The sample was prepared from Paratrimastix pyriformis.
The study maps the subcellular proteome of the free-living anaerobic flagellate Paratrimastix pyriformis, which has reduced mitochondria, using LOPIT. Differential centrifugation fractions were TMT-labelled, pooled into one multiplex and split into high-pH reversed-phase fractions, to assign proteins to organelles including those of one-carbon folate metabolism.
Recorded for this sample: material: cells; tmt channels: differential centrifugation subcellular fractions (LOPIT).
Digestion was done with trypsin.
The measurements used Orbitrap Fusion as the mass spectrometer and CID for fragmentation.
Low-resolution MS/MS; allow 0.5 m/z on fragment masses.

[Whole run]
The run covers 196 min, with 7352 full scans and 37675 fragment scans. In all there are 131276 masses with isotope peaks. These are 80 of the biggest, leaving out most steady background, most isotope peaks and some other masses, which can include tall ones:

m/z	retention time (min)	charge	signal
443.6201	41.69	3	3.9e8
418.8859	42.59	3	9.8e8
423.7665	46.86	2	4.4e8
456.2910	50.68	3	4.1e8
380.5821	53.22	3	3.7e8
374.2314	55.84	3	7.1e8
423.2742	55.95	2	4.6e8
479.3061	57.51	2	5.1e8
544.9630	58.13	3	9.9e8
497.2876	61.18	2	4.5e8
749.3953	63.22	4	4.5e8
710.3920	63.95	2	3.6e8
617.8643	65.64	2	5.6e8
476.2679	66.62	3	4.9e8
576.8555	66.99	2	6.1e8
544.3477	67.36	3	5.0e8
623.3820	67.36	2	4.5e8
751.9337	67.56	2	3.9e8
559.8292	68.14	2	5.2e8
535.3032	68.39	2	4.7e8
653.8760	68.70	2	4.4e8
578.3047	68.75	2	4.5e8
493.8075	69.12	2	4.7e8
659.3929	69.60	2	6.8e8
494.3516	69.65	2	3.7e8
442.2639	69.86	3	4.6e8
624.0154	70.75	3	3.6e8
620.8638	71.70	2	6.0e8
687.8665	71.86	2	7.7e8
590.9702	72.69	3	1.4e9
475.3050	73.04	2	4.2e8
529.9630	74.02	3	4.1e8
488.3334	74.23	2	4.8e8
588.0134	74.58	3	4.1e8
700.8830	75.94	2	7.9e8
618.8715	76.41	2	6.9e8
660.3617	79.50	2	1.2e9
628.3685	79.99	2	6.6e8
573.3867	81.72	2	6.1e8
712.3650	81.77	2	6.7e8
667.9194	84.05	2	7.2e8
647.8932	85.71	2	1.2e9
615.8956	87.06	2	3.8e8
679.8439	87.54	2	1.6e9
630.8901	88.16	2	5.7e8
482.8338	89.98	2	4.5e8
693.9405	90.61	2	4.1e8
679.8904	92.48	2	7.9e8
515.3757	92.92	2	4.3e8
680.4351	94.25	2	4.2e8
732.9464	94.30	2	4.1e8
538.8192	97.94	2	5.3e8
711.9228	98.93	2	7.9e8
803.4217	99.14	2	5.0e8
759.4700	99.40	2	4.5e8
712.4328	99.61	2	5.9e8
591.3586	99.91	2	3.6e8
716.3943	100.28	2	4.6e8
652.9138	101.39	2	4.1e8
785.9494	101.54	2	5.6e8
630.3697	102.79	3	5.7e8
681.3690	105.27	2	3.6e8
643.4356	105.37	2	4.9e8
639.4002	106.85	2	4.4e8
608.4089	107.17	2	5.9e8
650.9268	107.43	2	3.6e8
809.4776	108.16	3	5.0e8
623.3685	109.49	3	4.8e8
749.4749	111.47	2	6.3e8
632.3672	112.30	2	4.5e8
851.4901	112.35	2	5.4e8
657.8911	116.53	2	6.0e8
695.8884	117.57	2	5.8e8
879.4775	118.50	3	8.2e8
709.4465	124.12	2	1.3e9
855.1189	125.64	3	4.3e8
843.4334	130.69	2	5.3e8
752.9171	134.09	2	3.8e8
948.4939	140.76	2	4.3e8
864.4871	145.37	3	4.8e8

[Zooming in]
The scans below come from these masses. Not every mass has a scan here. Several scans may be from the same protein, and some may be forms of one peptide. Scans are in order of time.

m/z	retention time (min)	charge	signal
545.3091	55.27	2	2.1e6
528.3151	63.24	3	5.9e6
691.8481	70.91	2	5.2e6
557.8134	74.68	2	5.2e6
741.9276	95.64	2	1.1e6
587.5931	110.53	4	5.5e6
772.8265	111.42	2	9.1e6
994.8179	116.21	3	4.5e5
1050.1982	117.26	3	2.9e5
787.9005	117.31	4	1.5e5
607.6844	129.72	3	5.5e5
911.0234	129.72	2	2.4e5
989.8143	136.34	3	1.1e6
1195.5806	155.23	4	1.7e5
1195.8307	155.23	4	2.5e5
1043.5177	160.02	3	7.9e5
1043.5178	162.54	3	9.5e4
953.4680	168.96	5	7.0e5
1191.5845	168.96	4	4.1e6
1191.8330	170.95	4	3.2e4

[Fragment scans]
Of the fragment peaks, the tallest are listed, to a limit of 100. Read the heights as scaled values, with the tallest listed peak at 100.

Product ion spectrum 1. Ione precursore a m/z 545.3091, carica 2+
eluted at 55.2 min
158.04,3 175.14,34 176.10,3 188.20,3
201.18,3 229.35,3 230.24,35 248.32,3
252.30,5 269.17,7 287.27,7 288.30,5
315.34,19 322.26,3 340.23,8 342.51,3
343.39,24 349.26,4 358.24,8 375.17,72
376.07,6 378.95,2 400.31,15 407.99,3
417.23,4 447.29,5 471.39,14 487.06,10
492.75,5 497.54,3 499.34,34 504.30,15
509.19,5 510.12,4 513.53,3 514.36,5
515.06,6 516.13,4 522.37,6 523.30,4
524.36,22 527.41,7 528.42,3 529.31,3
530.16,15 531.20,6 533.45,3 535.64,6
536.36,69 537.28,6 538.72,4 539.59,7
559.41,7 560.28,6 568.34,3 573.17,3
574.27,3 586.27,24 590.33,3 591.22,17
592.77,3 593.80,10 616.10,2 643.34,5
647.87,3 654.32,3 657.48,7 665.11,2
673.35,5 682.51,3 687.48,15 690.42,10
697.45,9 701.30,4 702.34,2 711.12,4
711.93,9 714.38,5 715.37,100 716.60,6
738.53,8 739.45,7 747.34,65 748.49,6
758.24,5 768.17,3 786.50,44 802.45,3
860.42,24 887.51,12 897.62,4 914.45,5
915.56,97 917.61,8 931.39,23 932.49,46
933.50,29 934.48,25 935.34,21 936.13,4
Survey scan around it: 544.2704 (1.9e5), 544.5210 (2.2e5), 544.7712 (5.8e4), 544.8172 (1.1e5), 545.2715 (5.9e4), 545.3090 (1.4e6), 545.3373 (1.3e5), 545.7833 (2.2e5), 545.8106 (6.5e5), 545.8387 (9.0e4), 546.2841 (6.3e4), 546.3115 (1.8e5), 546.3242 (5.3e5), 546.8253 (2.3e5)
Fragment assignments:
175.14: y1 +R
375.17: y3 +AE
504.30: y4 +E
591.22: y5 +S
690.42: y6 +V
747.34: y7 +G
343.39: b1 +[TMT6plex]-L
400.31: b2 +G
499.34: b3 +V
586.27: b4 +S
715.37: b5 +E
786.50: b6 +A
915.56: b7 +E
673.35: y6-NH3
568.34: b4-H2O
697.45: b5-H2O
315.34: a1
471.39: a3
687.48: a5
887.51: a7
536.36: p-H2O++
376.07: y3 M+1
748.49: y7 M+1
First choice: [TMT6plex]-LGVSEAER
Assignment confidence: confident
Protein: Microtubule-associated protein (PAPYR_7982, A0ABQ8UH79)

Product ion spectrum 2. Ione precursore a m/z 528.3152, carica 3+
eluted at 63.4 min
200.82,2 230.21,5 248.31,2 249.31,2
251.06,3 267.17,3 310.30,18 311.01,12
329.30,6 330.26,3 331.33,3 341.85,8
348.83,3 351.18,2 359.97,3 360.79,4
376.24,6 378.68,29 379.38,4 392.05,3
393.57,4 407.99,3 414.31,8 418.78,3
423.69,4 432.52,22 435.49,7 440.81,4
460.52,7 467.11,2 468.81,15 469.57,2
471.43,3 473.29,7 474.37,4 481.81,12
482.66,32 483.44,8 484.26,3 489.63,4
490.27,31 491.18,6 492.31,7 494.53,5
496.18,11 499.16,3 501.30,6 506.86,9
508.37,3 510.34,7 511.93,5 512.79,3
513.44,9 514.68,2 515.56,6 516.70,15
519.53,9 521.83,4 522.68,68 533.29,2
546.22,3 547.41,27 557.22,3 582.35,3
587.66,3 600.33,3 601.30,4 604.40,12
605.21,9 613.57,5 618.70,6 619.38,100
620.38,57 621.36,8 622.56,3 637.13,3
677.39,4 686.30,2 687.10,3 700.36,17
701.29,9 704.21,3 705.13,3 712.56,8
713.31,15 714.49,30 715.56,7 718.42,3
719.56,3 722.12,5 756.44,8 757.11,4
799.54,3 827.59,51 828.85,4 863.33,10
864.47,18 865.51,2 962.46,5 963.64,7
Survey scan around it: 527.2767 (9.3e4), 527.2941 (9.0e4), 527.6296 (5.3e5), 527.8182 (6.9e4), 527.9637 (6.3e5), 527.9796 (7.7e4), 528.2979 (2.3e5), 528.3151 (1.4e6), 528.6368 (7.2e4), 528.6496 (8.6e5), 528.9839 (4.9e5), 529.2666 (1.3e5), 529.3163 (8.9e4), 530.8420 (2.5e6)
Fragment assignments:
376.24: y1 +K[TMT6plex]
490.27: y2 +N
619.38: y3 +E
310.30: y3++
756.44: y4 +H
378.68: y4++
329.30: b1 +[TMT6plex]-V
600.33: b4 +LGT
714.49: b5 +N
827.59: b6 +L
482.66: b7++ +H
547.41: b8++ +E
604.40: b9++ +N
414.31: b6++ or a2
522.68: p-H2O+++
491.18: y2 M+1
715.56: b5 M+1
First choice: [TMT6plex]-VLGTNLHENK[TMT6plex]
Assignment confidence: confident
Protein: DUF218 domain (PAPYR_1588, A0ABQ8URY1)

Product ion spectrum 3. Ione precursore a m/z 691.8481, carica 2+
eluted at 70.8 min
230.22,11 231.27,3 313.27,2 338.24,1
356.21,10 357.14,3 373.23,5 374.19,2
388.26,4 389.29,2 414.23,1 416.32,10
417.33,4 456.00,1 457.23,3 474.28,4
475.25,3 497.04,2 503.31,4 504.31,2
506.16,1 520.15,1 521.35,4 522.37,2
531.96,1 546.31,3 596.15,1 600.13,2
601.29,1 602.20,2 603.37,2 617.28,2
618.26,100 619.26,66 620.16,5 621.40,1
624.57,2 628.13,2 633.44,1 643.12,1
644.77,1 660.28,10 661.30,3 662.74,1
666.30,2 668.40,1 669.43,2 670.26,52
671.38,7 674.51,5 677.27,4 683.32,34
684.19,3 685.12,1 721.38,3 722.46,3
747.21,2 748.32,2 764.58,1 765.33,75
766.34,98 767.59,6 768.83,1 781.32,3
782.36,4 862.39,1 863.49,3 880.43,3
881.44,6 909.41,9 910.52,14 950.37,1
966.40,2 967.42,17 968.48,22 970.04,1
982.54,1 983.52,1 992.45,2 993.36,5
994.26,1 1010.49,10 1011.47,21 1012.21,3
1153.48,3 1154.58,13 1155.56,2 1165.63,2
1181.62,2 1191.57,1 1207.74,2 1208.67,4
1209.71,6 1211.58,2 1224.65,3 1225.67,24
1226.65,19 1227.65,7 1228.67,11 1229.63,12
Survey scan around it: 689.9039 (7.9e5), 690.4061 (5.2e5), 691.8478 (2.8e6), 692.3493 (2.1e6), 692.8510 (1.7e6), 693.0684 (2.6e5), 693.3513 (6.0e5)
Fragment assignments:
373.23: y3 +PTR
474.28: y4 +T
765.33: y6 +YQ
880.43: y7 +D
967.42: y8 +S
416.32: b1 +[TMT6plex]-W
503.31: b2 +S
618.26: b3 +D
781.32: b4 +Y
909.41: b5 +Q
1010.49: b6 +T
1208.67: b8 +PT
356.21: y3-NH3
457.23: y4-NH3
993.36: b6-NH3
388.26: a1
881.44: a5
357.14: y3-NH3 M+1
994.26: b6-NH3 M+1
First choice: [TMT6plex]-WSDYQTPTR
Assignment confidence: confident
Protein: DUF218 domain (PAPYR_1588, A0ABQ8URY1)

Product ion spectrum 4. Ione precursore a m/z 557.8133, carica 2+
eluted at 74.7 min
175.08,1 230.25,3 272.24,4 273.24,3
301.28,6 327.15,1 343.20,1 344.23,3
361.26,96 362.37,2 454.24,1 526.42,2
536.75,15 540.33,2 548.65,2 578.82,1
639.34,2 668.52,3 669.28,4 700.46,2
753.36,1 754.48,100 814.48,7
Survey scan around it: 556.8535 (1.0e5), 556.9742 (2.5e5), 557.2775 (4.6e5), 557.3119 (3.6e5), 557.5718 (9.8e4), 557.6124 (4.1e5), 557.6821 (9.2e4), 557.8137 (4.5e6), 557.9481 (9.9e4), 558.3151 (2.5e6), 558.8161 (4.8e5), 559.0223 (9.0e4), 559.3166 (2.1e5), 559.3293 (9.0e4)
Fragment assignments:
361.26: y2 +WR
814.48: y7
301.28: b1 +[TMT6plex]-A
540.33: b4 +PAA
639.34: b5 +V
754.48: b6 +D
343.20: y2-H2O
344.23: y2-NH3
700.46: y6-NH3
362.37: y2 M+1
First choice: [TMT6plex]-APAAVDWR
Assignment confidence: confident
Protein: Cysteine proteinase 3 (PAPYR_4422, A0ABQ8UKC4)

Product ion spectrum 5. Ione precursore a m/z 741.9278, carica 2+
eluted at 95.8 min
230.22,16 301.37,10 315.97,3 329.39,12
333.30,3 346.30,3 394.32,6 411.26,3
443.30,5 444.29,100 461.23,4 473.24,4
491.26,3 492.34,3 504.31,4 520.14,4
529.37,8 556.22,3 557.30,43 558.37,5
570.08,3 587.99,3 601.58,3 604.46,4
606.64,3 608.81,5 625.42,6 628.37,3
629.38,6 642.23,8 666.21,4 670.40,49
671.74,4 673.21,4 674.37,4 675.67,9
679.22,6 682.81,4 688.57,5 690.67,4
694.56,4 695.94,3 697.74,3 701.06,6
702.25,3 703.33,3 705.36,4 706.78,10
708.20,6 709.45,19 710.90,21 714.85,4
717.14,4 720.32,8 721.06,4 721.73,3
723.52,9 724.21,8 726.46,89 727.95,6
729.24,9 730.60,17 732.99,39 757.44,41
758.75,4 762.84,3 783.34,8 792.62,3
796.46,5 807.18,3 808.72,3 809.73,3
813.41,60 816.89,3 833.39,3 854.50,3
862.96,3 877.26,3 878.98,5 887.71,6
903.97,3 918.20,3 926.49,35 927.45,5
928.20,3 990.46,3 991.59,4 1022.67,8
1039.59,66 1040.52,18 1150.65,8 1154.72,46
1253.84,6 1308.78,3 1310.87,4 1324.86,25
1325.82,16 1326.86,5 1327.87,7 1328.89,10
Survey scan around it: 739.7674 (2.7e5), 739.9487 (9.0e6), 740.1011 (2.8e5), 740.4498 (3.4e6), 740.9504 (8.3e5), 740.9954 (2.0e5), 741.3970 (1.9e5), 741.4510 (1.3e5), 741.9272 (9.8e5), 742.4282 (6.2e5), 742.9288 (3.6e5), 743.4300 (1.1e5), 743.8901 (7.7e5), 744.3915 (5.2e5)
Fragment assignments:
333.30: y3 +GTR
461.23: y4 +Q
629.38: y6 +PA
726.46: y7 +P
813.41: y8 +S
926.49: y9 +L
1039.59: y10 +L
1154.72: y11 +D
329.39: b1 +[TMT6plex]-V
444.29: b2 +D
557.30: b3 +L
670.40: b4 +L
757.44: b5 +S
854.50: b6 +P
1022.67: b8 +PA
1150.65: b9 +Q
1308.78: b11 +GT
443.30: y4-H2O
709.45: y7-NH3
796.46: y8-NH3
301.37: a1
529.37: a3
732.99: p-H2O++
558.37: b3 M+1
927.45: y9 M+1
1040.52: y10 M+1
First choice: [TMT6plex]-VDLLSPPAQGTR
Assignment confidence: confident
Protein: DUF218 domain (PAPYR_1588, A0ABQ8URY1)

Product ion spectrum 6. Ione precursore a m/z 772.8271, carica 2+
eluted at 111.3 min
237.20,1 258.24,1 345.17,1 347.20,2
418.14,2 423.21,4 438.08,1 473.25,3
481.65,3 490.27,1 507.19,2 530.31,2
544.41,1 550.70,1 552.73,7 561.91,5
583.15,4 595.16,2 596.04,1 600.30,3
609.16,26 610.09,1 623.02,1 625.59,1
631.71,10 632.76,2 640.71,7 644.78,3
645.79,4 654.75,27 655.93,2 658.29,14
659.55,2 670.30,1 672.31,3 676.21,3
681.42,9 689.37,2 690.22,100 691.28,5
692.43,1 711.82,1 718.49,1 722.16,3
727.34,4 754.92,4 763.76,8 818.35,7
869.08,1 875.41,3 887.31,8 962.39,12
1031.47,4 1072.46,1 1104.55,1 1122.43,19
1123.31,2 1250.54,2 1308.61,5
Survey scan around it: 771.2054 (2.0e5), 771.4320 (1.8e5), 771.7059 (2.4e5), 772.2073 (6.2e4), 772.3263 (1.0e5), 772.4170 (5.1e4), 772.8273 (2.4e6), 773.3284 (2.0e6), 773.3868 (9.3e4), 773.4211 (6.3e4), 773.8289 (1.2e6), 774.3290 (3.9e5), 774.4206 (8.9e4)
Fragment assignments:
423.21: y3 +WAF
583.15: y4 +C[Carbamidomethyl]
727.34: y6 +GS
887.31: y7 +C[Carbamidomethyl]
473.25: b2 +[TMT6plex]-DQ
658.29: b4 +GQ
818.35: b5 +C[Carbamidomethyl]
875.41: b6 +G
962.39: b7 +S
1122.43: b8 +C[Carbamidomethyl]
1308.61: b9 +W
763.76: p-H2O++
1123.31: b8 M+1
First choice: [TMT6plex]-DQGQC[Carbamidomethyl]GSC[Carbamidomethyl]WAF
Assignment confidence: confident
Protein: Cysteine proteinase 3 (PAPYR_4422, A0ABQ8UKC4)

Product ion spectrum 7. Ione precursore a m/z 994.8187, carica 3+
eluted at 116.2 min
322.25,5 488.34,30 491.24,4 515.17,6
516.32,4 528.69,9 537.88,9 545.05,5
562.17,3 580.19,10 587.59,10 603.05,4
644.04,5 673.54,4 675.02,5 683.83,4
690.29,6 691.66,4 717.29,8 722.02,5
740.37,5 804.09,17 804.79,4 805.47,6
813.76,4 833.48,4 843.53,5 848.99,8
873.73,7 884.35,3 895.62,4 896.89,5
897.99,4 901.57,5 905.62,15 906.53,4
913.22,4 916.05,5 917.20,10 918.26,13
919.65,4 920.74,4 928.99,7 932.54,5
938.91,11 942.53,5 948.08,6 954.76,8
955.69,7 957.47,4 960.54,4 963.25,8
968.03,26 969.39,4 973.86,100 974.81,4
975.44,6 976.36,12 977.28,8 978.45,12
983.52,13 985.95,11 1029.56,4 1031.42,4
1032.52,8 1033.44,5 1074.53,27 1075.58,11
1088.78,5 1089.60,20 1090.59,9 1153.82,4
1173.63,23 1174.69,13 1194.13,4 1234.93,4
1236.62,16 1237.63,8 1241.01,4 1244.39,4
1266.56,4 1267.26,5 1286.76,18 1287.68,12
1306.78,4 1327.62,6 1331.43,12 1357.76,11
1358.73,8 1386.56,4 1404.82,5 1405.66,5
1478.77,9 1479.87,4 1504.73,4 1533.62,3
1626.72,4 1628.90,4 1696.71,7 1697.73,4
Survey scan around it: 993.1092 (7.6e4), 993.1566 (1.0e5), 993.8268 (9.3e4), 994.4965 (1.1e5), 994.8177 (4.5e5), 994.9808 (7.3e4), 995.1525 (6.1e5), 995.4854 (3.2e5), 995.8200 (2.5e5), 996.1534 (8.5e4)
Fragment assignments:
322.25: y2 +FR
580.19: y4 +EE
717.29: y5 +H
917.20: y7 +LS
1032.52: y8 +D
1089.60: y9 +G
1236.62: y10 +F
1478.77: y12 +NQ
1696.71: y14 +AM[Oxidation]
848.99: y14++
905.62: y15++ +L
491.24: b2 +[TMT6plex]-FN
690.29: b4 +AQ
918.26: b6 +NN
975.44: b7 +G
488.34: b7++
1074.53: b8 +V
537.88: b8++
1173.63: b9 +V
1286.76: b10 +L
1357.76: b11 +A
1504.73: b12 +M[Oxidation]
976.36: b16++
1266.56: b21++
1331.43: b22++ +E
1404.82: b23++ +F
957.47: b7-H2O
1075.58: b8 M+1
1090.59: y9 M+1
1174.69: b9 M+1
1237.63: y10 M+1
1287.68: b10 M+1
1358.73: b11 M+1
1479.87: y12 M+1
1697.73: y14 M+1
First choice: [TMT6plex]-FNAQNNGVVLAM[Oxidation]NQFGDLSHEEFR
Assignment confidence: confident
Protein: Cysteine proteinase 3 (PAPYR_4422, A0ABQ8UKC4)

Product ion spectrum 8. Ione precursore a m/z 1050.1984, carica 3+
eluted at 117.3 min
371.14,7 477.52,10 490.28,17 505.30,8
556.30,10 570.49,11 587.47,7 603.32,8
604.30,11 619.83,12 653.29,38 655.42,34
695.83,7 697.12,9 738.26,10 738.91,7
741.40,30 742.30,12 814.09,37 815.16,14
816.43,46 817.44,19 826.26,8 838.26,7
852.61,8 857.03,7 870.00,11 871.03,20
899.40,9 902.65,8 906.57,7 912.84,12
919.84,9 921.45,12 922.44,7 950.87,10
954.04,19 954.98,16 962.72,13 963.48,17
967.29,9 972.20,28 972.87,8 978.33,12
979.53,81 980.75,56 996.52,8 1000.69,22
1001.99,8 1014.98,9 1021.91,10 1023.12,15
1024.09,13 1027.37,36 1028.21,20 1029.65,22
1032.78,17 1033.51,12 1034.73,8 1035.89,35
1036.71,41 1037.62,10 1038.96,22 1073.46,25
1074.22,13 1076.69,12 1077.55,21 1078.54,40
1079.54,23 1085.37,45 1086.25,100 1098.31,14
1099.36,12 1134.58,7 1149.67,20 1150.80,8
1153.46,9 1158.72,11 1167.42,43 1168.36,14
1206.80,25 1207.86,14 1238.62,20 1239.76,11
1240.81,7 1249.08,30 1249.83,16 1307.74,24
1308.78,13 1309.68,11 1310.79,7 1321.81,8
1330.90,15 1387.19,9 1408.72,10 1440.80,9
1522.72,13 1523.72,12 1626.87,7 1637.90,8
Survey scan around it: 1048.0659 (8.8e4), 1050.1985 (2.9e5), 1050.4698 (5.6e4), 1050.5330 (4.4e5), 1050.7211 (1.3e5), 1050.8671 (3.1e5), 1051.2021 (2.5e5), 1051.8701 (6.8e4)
Fragment assignments:
490.28: y2 +NK[TMT6plex]
653.29: y3 +Y
816.43: y4 +Y
979.53: y5 +Y
1078.54: y6 +V
1149.67: y7 +A
1307.74: y9 +TG
1408.72: y10 +T
1522.72: y11 +N
1637.90: y12 +D
870.00: y13++ +T
505.30: b2 +[TMT6plex]-FQ
604.30: b3 +V
741.40: b4 +H
371.14: b4++
477.52: b6++ +PD
570.49: b7++ +W
1238.62: b8 +V
619.83: b8++
655.42: b9++ +A
1626.87: b12 +TTD
814.09: b12++
871.03: b13++ +N
921.45: b14++ +T
972.20: b15++ +T
1000.69: b16++ +G
1035.89: b17++ +A
1085.37: b18++ +V
1167.42: b19++ +Y
1249.08: b20++ +Y
587.47: b3-NH3
1076.69: b18-H2O++
742.30: b4 M+1
817.44: y4 M+1
1079.54: y6 M+1
1150.80: y7 M+1
1239.76: b8 M+1
1308.78: y9 M+1
1523.72: y11 M+1
First choice: [TMT6plex]-FQVHPDWVATTDNTTGAVYYYNK[TMT6plex]
Assignment confidence: confident
Protein: WW domain-binding protein 4 (PAPYR_11147, A0ABQ8U4D9)

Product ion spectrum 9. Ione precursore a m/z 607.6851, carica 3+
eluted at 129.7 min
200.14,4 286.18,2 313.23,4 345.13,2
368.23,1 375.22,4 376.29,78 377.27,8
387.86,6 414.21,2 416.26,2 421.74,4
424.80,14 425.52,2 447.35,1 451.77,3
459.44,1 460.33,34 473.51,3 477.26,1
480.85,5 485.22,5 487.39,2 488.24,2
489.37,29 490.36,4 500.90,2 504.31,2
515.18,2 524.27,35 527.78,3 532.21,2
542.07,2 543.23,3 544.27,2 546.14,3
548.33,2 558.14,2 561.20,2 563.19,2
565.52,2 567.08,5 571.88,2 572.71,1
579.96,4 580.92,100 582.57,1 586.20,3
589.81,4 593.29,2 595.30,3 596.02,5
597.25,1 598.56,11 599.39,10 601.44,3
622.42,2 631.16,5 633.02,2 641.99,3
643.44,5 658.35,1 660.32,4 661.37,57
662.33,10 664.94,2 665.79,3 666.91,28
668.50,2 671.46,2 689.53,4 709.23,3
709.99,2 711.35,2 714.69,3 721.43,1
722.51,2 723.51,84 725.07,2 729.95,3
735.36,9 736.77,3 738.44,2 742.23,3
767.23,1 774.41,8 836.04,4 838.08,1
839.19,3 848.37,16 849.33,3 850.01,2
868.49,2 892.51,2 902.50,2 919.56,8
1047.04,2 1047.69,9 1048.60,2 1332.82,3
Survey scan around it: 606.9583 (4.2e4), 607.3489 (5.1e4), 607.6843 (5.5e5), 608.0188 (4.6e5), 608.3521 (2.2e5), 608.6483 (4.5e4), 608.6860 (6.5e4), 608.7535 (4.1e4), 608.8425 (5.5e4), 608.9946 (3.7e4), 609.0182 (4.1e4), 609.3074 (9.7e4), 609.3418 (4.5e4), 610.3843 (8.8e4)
Fragment assignments:
376.29: y1 +K[TMT6plex]
489.37: y2 +I
661.37: y4 +GD
774.41: y5 +L
487.39: y7++ +AQ
735.36: b4
848.37: b5 +I
424.80: b5++
919.56: b6 +A
460.33: b6++
1047.69: b7 +Q
524.27: b7++
580.92: b8++ +L
1332.82: b10 +GD
666.91: b10++
723.51: b11++ +I
643.44: y4-H2O
377.27: y1 M+1
490.36: y2 M+1
662.33: y4 M+1
849.33: b5 M+1
1048.60: b7 M+1
First choice: [TMT6plex]-TC[Carbamidomethyl]MIIAQLGDIK[TMT6plex]
Assignment confidence: confident
Protein: Microtubule-associated protein (PAPYR_7982, A0ABQ8UH79)

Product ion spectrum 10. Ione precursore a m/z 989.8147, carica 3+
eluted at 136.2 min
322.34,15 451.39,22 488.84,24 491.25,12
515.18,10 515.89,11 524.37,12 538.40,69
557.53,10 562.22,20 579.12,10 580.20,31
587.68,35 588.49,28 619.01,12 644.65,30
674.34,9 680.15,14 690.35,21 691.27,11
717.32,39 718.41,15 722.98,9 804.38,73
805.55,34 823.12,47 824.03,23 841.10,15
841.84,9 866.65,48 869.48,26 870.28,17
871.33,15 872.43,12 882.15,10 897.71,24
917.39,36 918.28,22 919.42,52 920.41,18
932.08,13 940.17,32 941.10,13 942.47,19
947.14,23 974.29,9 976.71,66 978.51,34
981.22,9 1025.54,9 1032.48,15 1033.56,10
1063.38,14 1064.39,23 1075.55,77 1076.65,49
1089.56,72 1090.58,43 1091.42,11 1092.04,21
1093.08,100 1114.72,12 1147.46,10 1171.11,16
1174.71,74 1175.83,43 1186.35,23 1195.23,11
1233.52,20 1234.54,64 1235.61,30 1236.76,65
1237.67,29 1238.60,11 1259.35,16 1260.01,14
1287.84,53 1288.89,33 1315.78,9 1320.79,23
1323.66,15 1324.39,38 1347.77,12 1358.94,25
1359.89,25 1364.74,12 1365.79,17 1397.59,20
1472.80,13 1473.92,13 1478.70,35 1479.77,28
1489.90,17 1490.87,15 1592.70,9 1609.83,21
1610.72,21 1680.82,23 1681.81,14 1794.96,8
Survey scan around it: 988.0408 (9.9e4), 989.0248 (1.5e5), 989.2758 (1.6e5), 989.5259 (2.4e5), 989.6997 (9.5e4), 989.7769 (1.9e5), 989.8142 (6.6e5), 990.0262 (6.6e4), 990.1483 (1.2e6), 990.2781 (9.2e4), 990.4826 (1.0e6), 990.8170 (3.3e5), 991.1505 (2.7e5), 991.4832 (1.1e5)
Compared with scan 7, this peptide measures about 15.01 Da lighter. The peaks in common include scan 7's y2, y4, y5, y7, y8, y9, y10 and y12. Shifted by that mass, divided by the ion's charge: scan 7's b12 to 1489.90, b21++ to 1259.35, b22++ to 1323.66, b23++ to 1397.59, y14++ to 841.10.
Fragment assignments:
322.34: y2 +FR
451.39: y3 +E
580.20: y4 +E
717.32: y5 +H
917.39: y7 +LS
1032.48: y8 +D
1089.56: y9 +G
1236.76: y10 +F
619.01: y10++
1364.74: y11 +Q
1478.70: y12 +N
1609.83: y13 +M
1680.82: y14 +A
841.10: y14++
897.71: y15++ +L
947.14: y16++ +V
491.25: b2 +[TMT6plex]-FN
690.35: b4 +AQ
919.42: b6 +NN[Deamidated]
976.71: b7 +G
1075.55: b8 +V
1174.71: b9 +V
1287.84: b10 +L
1358.94: b11 +A
1489.90: b12 +M
866.65: b14++ +NQ
940.17: b15++ +F
1259.35: b21++
1323.66: b22++ +E
1397.59: b23++ +F
562.22: b3 or y4-H2O
804.38: y6 or b5
691.27: b4 M+1
718.41: y5 M+1
918.28: y7 M+1
920.41: b6 M+1
1033.56: y8 M+1
1076.65: b8 M+1
1090.58: y9 M+1
1175.83: b9 M+1
1237.67: y10 M+1
1288.89: b10 M+1
1359.89: b11 M+1
1479.77: y12 M+1
1490.87: b12 M+1
1610.72: y13 M+1
1681.81: y14 M+1
First choice: [TMT6plex]-FNAQNN[Deamidated]GVVLAMNQFGDLSHEEFR
Assignment confidence: likely
Alternatives: [TMT6plex]-FNAQN[Deamidated]NGVVLAMNQFGDLSHEEFR (unlikely); [TMT6plex]-FNAQ[Deamidated]NNGVVLAMNQFGDLSHEEFR (unlikely)
Protein: Cysteine proteinase 3 (PAPYR_4422, A0ABQ8UKC4)

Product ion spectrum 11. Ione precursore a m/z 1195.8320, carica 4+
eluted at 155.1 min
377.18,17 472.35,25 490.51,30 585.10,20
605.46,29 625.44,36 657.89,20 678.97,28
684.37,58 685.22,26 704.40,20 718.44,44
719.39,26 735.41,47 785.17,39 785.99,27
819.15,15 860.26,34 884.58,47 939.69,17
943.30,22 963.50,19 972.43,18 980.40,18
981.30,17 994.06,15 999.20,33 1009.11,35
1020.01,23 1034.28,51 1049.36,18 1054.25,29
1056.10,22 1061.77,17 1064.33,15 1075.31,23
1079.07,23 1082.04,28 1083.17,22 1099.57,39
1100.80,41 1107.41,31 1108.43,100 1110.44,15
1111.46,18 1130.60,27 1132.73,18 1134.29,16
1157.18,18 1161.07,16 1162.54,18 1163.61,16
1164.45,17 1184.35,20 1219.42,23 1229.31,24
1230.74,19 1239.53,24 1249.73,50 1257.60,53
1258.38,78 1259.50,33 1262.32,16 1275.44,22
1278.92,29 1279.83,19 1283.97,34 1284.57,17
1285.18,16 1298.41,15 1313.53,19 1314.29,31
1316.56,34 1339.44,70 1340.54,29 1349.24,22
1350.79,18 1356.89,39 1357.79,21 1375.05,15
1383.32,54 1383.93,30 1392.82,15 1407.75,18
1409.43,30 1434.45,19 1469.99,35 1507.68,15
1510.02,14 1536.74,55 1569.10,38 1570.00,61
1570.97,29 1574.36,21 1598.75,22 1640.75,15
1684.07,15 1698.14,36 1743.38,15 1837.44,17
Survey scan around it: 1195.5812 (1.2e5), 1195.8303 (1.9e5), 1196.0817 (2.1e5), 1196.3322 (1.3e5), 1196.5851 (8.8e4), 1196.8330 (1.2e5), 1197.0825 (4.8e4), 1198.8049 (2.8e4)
Fragment assignments:
490.51: y2 +NK[TMT6plex]
605.46: y3 +D
718.44: y4 +I
1108.43: y7 +QYV
1278.92: y9 +GI
1407.75: y10 +E
999.20: y16++
1079.07: y17++ +C[Carbamidomethyl]
1229.31: y20++ +NEG
1257.60: y21++ +G
1339.44: y22++ +Y
472.35: b2 +[TMT6plex]-NQ
684.37: b4 +LV
884.58: b6 +SL
1100.80: b8 +SE
1356.89: b10 +QQ
1469.99: b11 +L
1569.10: b12 +V
1684.07: b13 +D
1162.54: b19++
1219.42: b20++ +N
1283.97: b21++ +E
685.22: b4 M+1
719.39: y4 M+1
1279.83: y9 M+1
1357.79: b10 M+1
First choice: [TMT6plex]-NQLVSLSEQQLVDC[Carbamidomethyl]ATSYGNEGC[Carbamidomethyl]NGGLM[Oxidation]TEGIQYVIDNK[TMT6plex] with an M+1 precursor
Assignment confidence: likely
Protein: Cysteine proteinase 3 (PAPYR_4422, A0ABQ8UKC4), if the peptide is right

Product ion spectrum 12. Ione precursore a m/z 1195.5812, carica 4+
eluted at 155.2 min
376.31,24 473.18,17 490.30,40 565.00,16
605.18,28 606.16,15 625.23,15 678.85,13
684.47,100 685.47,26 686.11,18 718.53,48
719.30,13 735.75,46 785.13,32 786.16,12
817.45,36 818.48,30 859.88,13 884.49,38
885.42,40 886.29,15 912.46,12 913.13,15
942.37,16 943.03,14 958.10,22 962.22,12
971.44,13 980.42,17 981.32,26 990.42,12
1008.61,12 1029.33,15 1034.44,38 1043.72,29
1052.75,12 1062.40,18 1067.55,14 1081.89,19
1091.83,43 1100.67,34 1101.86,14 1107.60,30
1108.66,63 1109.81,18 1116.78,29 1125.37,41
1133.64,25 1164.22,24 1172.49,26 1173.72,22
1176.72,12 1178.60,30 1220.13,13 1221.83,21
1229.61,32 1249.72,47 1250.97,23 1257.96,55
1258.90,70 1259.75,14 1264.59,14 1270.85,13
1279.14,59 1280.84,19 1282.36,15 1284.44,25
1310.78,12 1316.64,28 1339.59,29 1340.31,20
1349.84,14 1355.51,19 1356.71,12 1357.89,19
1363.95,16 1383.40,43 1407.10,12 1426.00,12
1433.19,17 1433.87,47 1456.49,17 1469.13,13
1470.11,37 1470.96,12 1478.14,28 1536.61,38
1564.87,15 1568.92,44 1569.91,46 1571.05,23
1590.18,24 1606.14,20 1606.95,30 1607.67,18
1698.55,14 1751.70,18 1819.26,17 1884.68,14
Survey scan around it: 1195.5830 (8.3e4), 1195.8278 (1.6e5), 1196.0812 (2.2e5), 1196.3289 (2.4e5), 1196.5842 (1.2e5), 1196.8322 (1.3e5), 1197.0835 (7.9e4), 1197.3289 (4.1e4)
Fragment assignments:
376.31: y1 +K[TMT6plex]
490.30: y2 +N
718.53: y4 +ID
817.45: y5 +V
980.42: y6 +Y
1108.66: y7 +Q
1221.83: y8 +I
1107.60: y18++
1172.49: y19++ +E
1257.96: y21++ +GN
1433.19: y24++ +TSY
1606.14: y27++ +DC[Carbamidomethyl]A
684.47: b4
884.49: b6 +SL
971.44: b7 +S
1100.67: b8 +E
1568.92: b12
1478.14: b25++
1339.59: y22++ or b10-NH3
685.47: b4 M+1
1101.86: b8 M+1
1109.81: y7 M+1
1569.91: b12 M+1
First choice: [TMT6plex]-NQLVSLSEQQLVDC[Carbamidomethyl]ATSYGNEGC[Carbamidomethyl]NGGLM[Oxidation]TEGIQYVIDNK[TMT6plex]
Assignment confidence: confident
Protein: Cysteine proteinase 3 (PAPYR_4422, A0ABQ8UKC4)

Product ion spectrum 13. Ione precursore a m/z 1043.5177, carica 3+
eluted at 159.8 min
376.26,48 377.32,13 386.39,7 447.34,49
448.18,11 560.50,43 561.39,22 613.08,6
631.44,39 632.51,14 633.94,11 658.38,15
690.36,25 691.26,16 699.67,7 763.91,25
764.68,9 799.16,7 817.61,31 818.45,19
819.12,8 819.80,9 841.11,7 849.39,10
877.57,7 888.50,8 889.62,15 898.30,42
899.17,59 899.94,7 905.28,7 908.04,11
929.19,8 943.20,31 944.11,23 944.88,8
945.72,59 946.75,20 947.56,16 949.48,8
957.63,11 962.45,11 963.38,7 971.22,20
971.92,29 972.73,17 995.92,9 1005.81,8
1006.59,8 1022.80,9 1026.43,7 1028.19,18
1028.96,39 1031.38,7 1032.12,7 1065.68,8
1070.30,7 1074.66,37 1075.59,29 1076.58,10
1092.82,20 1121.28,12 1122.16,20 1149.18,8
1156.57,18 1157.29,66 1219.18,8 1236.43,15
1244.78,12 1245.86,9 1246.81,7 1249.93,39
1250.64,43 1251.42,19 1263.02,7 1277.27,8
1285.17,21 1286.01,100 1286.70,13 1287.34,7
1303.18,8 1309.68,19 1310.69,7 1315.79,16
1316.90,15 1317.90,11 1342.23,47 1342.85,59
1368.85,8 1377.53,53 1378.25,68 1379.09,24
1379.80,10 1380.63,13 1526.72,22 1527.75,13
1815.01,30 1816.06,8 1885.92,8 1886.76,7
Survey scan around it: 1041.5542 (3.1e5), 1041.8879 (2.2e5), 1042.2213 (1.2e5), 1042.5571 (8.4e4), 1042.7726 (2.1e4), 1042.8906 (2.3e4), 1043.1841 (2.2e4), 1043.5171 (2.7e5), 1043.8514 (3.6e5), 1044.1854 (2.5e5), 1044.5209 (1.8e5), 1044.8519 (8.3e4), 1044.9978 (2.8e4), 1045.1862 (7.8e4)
Fragment assignments:
376.26: y1 +K[TMT6plex]
447.34: y2 +A
560.50: y3 +I
631.44: y4 +A
817.61: y5 +W
888.50: y6 +A
945.72: y7 +G
1074.66: y8 +E
1244.78: y10 +GI
1315.79: y11 +A
1236.43: y21++
658.38: b4
962.45: b7 +C[Carbamidomethyl]GS
1379.80: b10 +C[Carbamidomethyl]WA
1526.72: b11 +F
943.20: b15++
971.92: b16++ +G
1028.19: b17++ +I
1092.82: b18++ +E
1121.28: b19++ +G
1249.93: b21++ +AW
1285.17: b22++ +A
1377.53: b24++ +IA
898.30: b14-H2O++
1156.57: b20++ or y20++
377.32: y1 M+1
448.18: y2 M+1
561.39: y3 M+1
632.51: y4 M+1
946.75: y7 M+1
963.38: b7 M+1
1075.59: y8 M+1
1245.86: y10 M+1
1316.90: y11 M+1
1527.75: b11 M+1
First choice: [TMT6plex]-DQGQC[Carbamidomethyl]GSC[Carbamidomethyl]WAFSTVAGIEGAWAIAK[TMT6plex]
Assignment confidence: confident
Protein: Cysteine proteinase 3 (PAPYR_4422, A0ABQ8UKC4)

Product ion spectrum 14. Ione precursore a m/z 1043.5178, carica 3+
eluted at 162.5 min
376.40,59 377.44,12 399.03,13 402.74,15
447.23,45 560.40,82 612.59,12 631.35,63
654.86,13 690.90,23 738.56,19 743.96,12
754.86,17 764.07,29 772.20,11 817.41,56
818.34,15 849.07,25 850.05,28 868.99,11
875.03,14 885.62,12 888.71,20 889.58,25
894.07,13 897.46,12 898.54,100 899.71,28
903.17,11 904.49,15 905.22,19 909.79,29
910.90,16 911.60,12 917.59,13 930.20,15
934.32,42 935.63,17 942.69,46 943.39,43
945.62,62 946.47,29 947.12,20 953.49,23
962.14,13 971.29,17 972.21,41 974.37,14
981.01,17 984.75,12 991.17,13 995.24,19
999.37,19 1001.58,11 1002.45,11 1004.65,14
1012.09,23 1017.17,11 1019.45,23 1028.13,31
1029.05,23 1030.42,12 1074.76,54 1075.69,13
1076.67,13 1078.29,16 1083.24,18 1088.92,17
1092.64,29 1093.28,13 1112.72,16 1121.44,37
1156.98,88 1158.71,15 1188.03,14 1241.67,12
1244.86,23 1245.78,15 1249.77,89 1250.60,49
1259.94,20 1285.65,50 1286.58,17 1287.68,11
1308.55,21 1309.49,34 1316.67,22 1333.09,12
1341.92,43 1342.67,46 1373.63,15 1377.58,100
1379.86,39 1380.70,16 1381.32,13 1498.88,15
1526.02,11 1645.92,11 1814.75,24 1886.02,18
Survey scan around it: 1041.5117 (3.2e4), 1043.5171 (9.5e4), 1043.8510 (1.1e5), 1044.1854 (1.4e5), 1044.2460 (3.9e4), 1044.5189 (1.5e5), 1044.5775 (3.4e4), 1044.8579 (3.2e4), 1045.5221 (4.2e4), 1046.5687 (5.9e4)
The same precursor as scan 13, but 3 min later. Recurring here: scan 13's y2, y3, y4, y5, y6, y7, y8 and y10.
Fragment assignments:
376.40: y1 +K[TMT6plex]
447.23: y2 +A
560.40: y3 +I
631.35: y4 +A
817.41: y5 +W
888.71: y6 +A
945.62: y7 +G
1074.76: y8 +E
1244.86: y10 +GI
1308.55: b9
942.69: b15++
1028.13: b17++ +GI
1092.64: b18++ +E
1121.44: b19++ +G
1156.98: b20++ +A
1249.77: b21++ +W
1341.92: b23++ +AI
1377.58: b24++ +A
849.07: b13-H2O++
898.54: b14-H2O++
377.44: y1 M+1
946.47: y7 M+1
1075.69: y8 M+1
1245.78: y10 M+1
First choice: [TMT6plex]-DQGQC[Carbamidomethyl]GSC[Carbamidomethyl]WAFSTVAGIEGAWAIAK[TMT6plex]
Assignment confidence: confident
Protein: Cysteine proteinase 3 (PAPYR_4422, A0ABQ8UKC4)

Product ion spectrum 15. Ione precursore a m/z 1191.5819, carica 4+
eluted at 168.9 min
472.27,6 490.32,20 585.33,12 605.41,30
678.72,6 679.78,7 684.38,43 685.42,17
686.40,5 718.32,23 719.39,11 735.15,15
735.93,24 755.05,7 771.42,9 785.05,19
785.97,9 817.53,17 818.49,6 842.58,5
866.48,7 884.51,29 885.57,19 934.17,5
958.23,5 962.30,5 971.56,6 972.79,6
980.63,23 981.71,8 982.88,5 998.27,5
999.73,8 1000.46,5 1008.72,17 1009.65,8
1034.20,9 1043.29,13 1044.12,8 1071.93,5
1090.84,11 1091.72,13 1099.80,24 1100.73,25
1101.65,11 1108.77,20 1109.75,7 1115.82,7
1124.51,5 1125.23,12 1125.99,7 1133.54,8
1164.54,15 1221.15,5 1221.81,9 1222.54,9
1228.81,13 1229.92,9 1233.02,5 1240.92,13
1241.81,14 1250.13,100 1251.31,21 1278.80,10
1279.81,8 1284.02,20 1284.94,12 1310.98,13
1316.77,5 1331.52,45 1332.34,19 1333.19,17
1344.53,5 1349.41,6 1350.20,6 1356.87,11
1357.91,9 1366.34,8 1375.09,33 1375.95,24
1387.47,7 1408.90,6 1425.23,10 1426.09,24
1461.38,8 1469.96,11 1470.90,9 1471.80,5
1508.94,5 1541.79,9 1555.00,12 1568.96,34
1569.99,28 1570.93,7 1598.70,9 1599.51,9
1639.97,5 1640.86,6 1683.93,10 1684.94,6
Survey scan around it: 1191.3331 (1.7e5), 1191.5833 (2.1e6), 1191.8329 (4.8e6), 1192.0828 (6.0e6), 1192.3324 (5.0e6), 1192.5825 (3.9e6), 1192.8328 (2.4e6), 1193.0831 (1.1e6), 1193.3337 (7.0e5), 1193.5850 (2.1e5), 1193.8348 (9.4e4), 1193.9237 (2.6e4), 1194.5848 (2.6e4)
Relative to scan 12, this peptide measures about 16.00 Da lighter. Shared peaks include that scan's b8, b12, y2, y4, y5, y6, y7 and y8. Shifted by that mass, divided by the ion's charge: scan 12's y18++ to 1099.80, y19++ to 1164.54, y24++ to 1425.23.
Fragment assignments:
490.32: y2 +NK[TMT6plex]
605.41: y3 +D
718.32: y4 +I
817.53: y5 +V
980.63: y6 +Y
1108.77: y7 +Q
1221.81: y8 +I
1278.80: y9 +G
1508.94: y11 +TE
755.05: y11++
1639.97: y12 +M
934.17: y15++ +GGL
1099.80: y18++ +GC[Carbamidomethyl]N
1164.54: y19++ +E
1221.15: y20++ +N
1331.52: y22++ +YG
1375.09: y23++ +S
1425.23: y24++ +T
1598.70: y27++ +DC[Carbamidomethyl]A
472.27: b2 +[TMT6plex]-NQ
585.33: b3 +L
684.38: b4 +V
771.42: b5 +S
884.51: b6 +L
971.56: b7 +S
1100.73: b8 +E
1228.81: b9 +Q
1356.87: b10 +Q
1469.96: b11 +L
1568.96: b12 +V
1683.93: b13 +D
1284.02: b21++
1091.72: y7-NH3
866.48: b6-H2O
685.42: b4 M+1
719.39: y4 M+1
818.49: y5 M+1
885.57: b6 M+1
981.71: y6 M+1
1101.65: b8 M+1
1109.75: y7 M+1
1229.92: b9 M+1
1279.81: y9 M+1
1357.91: b10 M+1
1470.90: b11 M+1
1569.99: b12 M+1
1640.86: y12 M+1
1684.94: b13 M+1
First choice: [TMT6plex]-NQLVSLSEQQLVDC[Carbamidomethyl]ATSYGNEGC[Carbamidomethyl]NGGLMTEGIQYVIDNK[TMT6plex]
Assignment confidence: confident
Protein: Cysteine proteinase 3 (PAPYR_4422, A0ABQ8UKC4)

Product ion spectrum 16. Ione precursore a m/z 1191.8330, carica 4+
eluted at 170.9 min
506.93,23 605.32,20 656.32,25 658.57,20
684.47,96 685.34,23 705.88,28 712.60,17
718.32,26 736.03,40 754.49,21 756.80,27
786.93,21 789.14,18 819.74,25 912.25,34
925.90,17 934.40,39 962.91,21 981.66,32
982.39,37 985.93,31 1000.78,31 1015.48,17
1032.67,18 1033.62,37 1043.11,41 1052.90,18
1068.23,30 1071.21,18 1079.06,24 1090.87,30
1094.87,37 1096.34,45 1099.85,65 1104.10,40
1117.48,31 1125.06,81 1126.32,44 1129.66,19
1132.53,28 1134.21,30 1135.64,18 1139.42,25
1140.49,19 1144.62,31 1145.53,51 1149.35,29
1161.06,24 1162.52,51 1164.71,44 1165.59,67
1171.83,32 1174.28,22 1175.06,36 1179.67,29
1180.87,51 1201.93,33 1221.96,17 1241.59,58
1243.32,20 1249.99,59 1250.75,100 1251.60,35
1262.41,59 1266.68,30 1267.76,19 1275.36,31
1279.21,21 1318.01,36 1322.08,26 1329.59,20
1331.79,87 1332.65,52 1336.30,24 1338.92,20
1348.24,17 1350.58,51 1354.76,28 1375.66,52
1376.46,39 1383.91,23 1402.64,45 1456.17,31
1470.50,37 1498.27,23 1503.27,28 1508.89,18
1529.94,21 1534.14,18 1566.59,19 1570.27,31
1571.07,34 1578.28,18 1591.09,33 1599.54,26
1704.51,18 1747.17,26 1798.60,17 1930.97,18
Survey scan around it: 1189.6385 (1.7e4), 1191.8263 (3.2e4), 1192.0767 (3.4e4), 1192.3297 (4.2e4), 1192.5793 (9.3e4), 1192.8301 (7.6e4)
Fragment assignments:
605.32: y3 +DNK[TMT6plex]
718.32: y4 +I
1508.89: y11
1071.21: y17++
1249.99: y21++
1704.51: y29++
684.47: b4
1162.52: b19++
754.49: b5-NH3
685.34: b4 M+1
First choice: [TMT6plex]-NQLVSLSEQQLVDC[Carbamidomethyl]ATSYGNEGC[Carbamidomethyl]NGGLMTEGIQYVIDNK[TMT6plex] with an M+1 precursor
Assignment confidence: unlikely
Protein: Cysteine proteinase 3 (PAPYR_4422, A0ABQ8UKC4), if the peptide is right

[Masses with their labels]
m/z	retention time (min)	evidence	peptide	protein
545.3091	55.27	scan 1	[TMT6plex]-LGVSEAER	Microtubule-associated protein (A0ABQ8UH79)
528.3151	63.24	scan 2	[TMT6plex]-VLGTNLHENK[TMT6plex]	DUF218 domain (A0ABQ8URY1)
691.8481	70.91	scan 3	[TMT6plex]-WSDYQTPTR	DUF218 domain (A0ABQ8URY1)
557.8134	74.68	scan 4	[TMT6plex]-APAAVDWR	Cysteine proteinase 3 (A0ABQ8UKC4)
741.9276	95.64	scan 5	[TMT6plex]-VDLLSPPAQGTR	DUF218 domain (A0ABQ8URY1)
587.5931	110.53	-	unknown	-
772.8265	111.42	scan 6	[TMT6plex]-DQGQC[Carbamidomethyl]GSC[Carbamidomethyl]WAF	Cysteine proteinase 3 (A0ABQ8UKC4)
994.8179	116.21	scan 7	[TMT6plex]-FNAQNNGVVLAM[Oxidation]NQFGDLSHEEFR	Cysteine proteinase 3 (A0ABQ8UKC4)
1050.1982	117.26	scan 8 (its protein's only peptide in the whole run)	[TMT6plex]-FQVHPDWVATTDNTTGAVYYYNK[TMT6plex]	WW domain-binding protein 4 (A0ABQ8U4D9) (rests on one peptide)
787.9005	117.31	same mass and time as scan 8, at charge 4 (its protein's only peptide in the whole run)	[TMT6plex]-FQVHPDWVATTDNTTGAVYYYNK[TMT6plex]	WW domain-binding protein 4 (A0ABQ8U4D9) (rests on one peptide)
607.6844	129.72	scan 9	[TMT6plex]-TC[Carbamidomethyl]MIIAQLGDIK[TMT6plex]	Microtubule-associated protein (A0ABQ8UH79)
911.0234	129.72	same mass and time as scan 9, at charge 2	[TMT6plex]-TC[Carbamidomethyl]MIIAQLGDIK[TMT6plex]	Microtubule-associated protein (A0ABQ8UH79)
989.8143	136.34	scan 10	[TMT6plex]-FNAQNN[Deamidated]GVVLAMNQFGDLSHEEFR (site uncertain)	Cysteine proteinase 3 (A0ABQ8UKC4)
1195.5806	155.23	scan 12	[TMT6plex]-NQLVSLSEQQLVDC[Carbamidomethyl]ATSYGNEGC[Carbamidomethyl]NGGLM[Oxidation]TEGIQYVIDNK[TMT6plex]	Cysteine proteinase 3 (A0ABQ8UKC4)
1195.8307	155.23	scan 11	[TMT6plex]-NQLVSLSEQQLVDC[Carbamidomethyl]ATSYGNEGC[Carbamidomethyl]NGGLM[Oxidation]TEGIQYVIDNK[TMT6plex] with an M+1 precursor (uncertain)	Cysteine proteinase 3 (A0ABQ8UKC4), if the peptide is right
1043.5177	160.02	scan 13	[TMT6plex]-DQGQC[Carbamidomethyl]GSC[Carbamidomethyl]WAFSTVAGIEGAWAIAK[TMT6plex]	Cysteine proteinase 3 (A0ABQ8UKC4)
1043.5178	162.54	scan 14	[TMT6plex]-DQGQC[Carbamidomethyl]GSC[Carbamidomethyl]WAFSTVAGIEGAWAIAK[TMT6plex]	Cysteine proteinase 3 (A0ABQ8UKC4)
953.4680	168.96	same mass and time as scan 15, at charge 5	[TMT6plex]-NQLVSLSEQQLVDC[Carbamidomethyl]ATSYGNEGC[Carbamidomethyl]NGGLMTEGIQYVIDNK[TMT6plex]	Cysteine proteinase 3 (A0ABQ8UKC4)
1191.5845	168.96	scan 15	[TMT6plex]-NQLVSLSEQQLVDC[Carbamidomethyl]ATSYGNEGC[Carbamidomethyl]NGGLMTEGIQYVIDNK[TMT6plex]	Cysteine proteinase 3 (A0ABQ8UKC4)
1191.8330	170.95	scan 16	[TMT6plex]-NQLVSLSEQQLVDC[Carbamidomethyl]ATSYGNEGC[Carbamidomethyl]NGGLMTEGIQYVIDNK[TMT6plex] with an M+1 precursor (only a guess)	Cysteine proteinase 3 (A0ABQ8UKC4), if the peptide is right

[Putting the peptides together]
- Scans 1 and 9: 2 peptides of Microtubule-associated protein (PAPYR_7982, A0ABQ8UH79). These scans cover residues 105-116 and 290-297 of its 700 residues.
- Scans 2, 3 and 5: 3 peptides of DUF218 domain (PAPYR_1588, A0ABQ8URY1). These scans cover residues 513-522 and 530-550 of its 578 residues.
- Scans 4, 6, 7, 10, 12, 13, 14 and 15: 5 peptides of Cysteine proteinase 3 (PAPYR_4422, A0ABQ8UKC4). These scans cover residues 59-82, 107-114 and 124-187 of its 326 residues. Scans 11 and 16 may belong here too.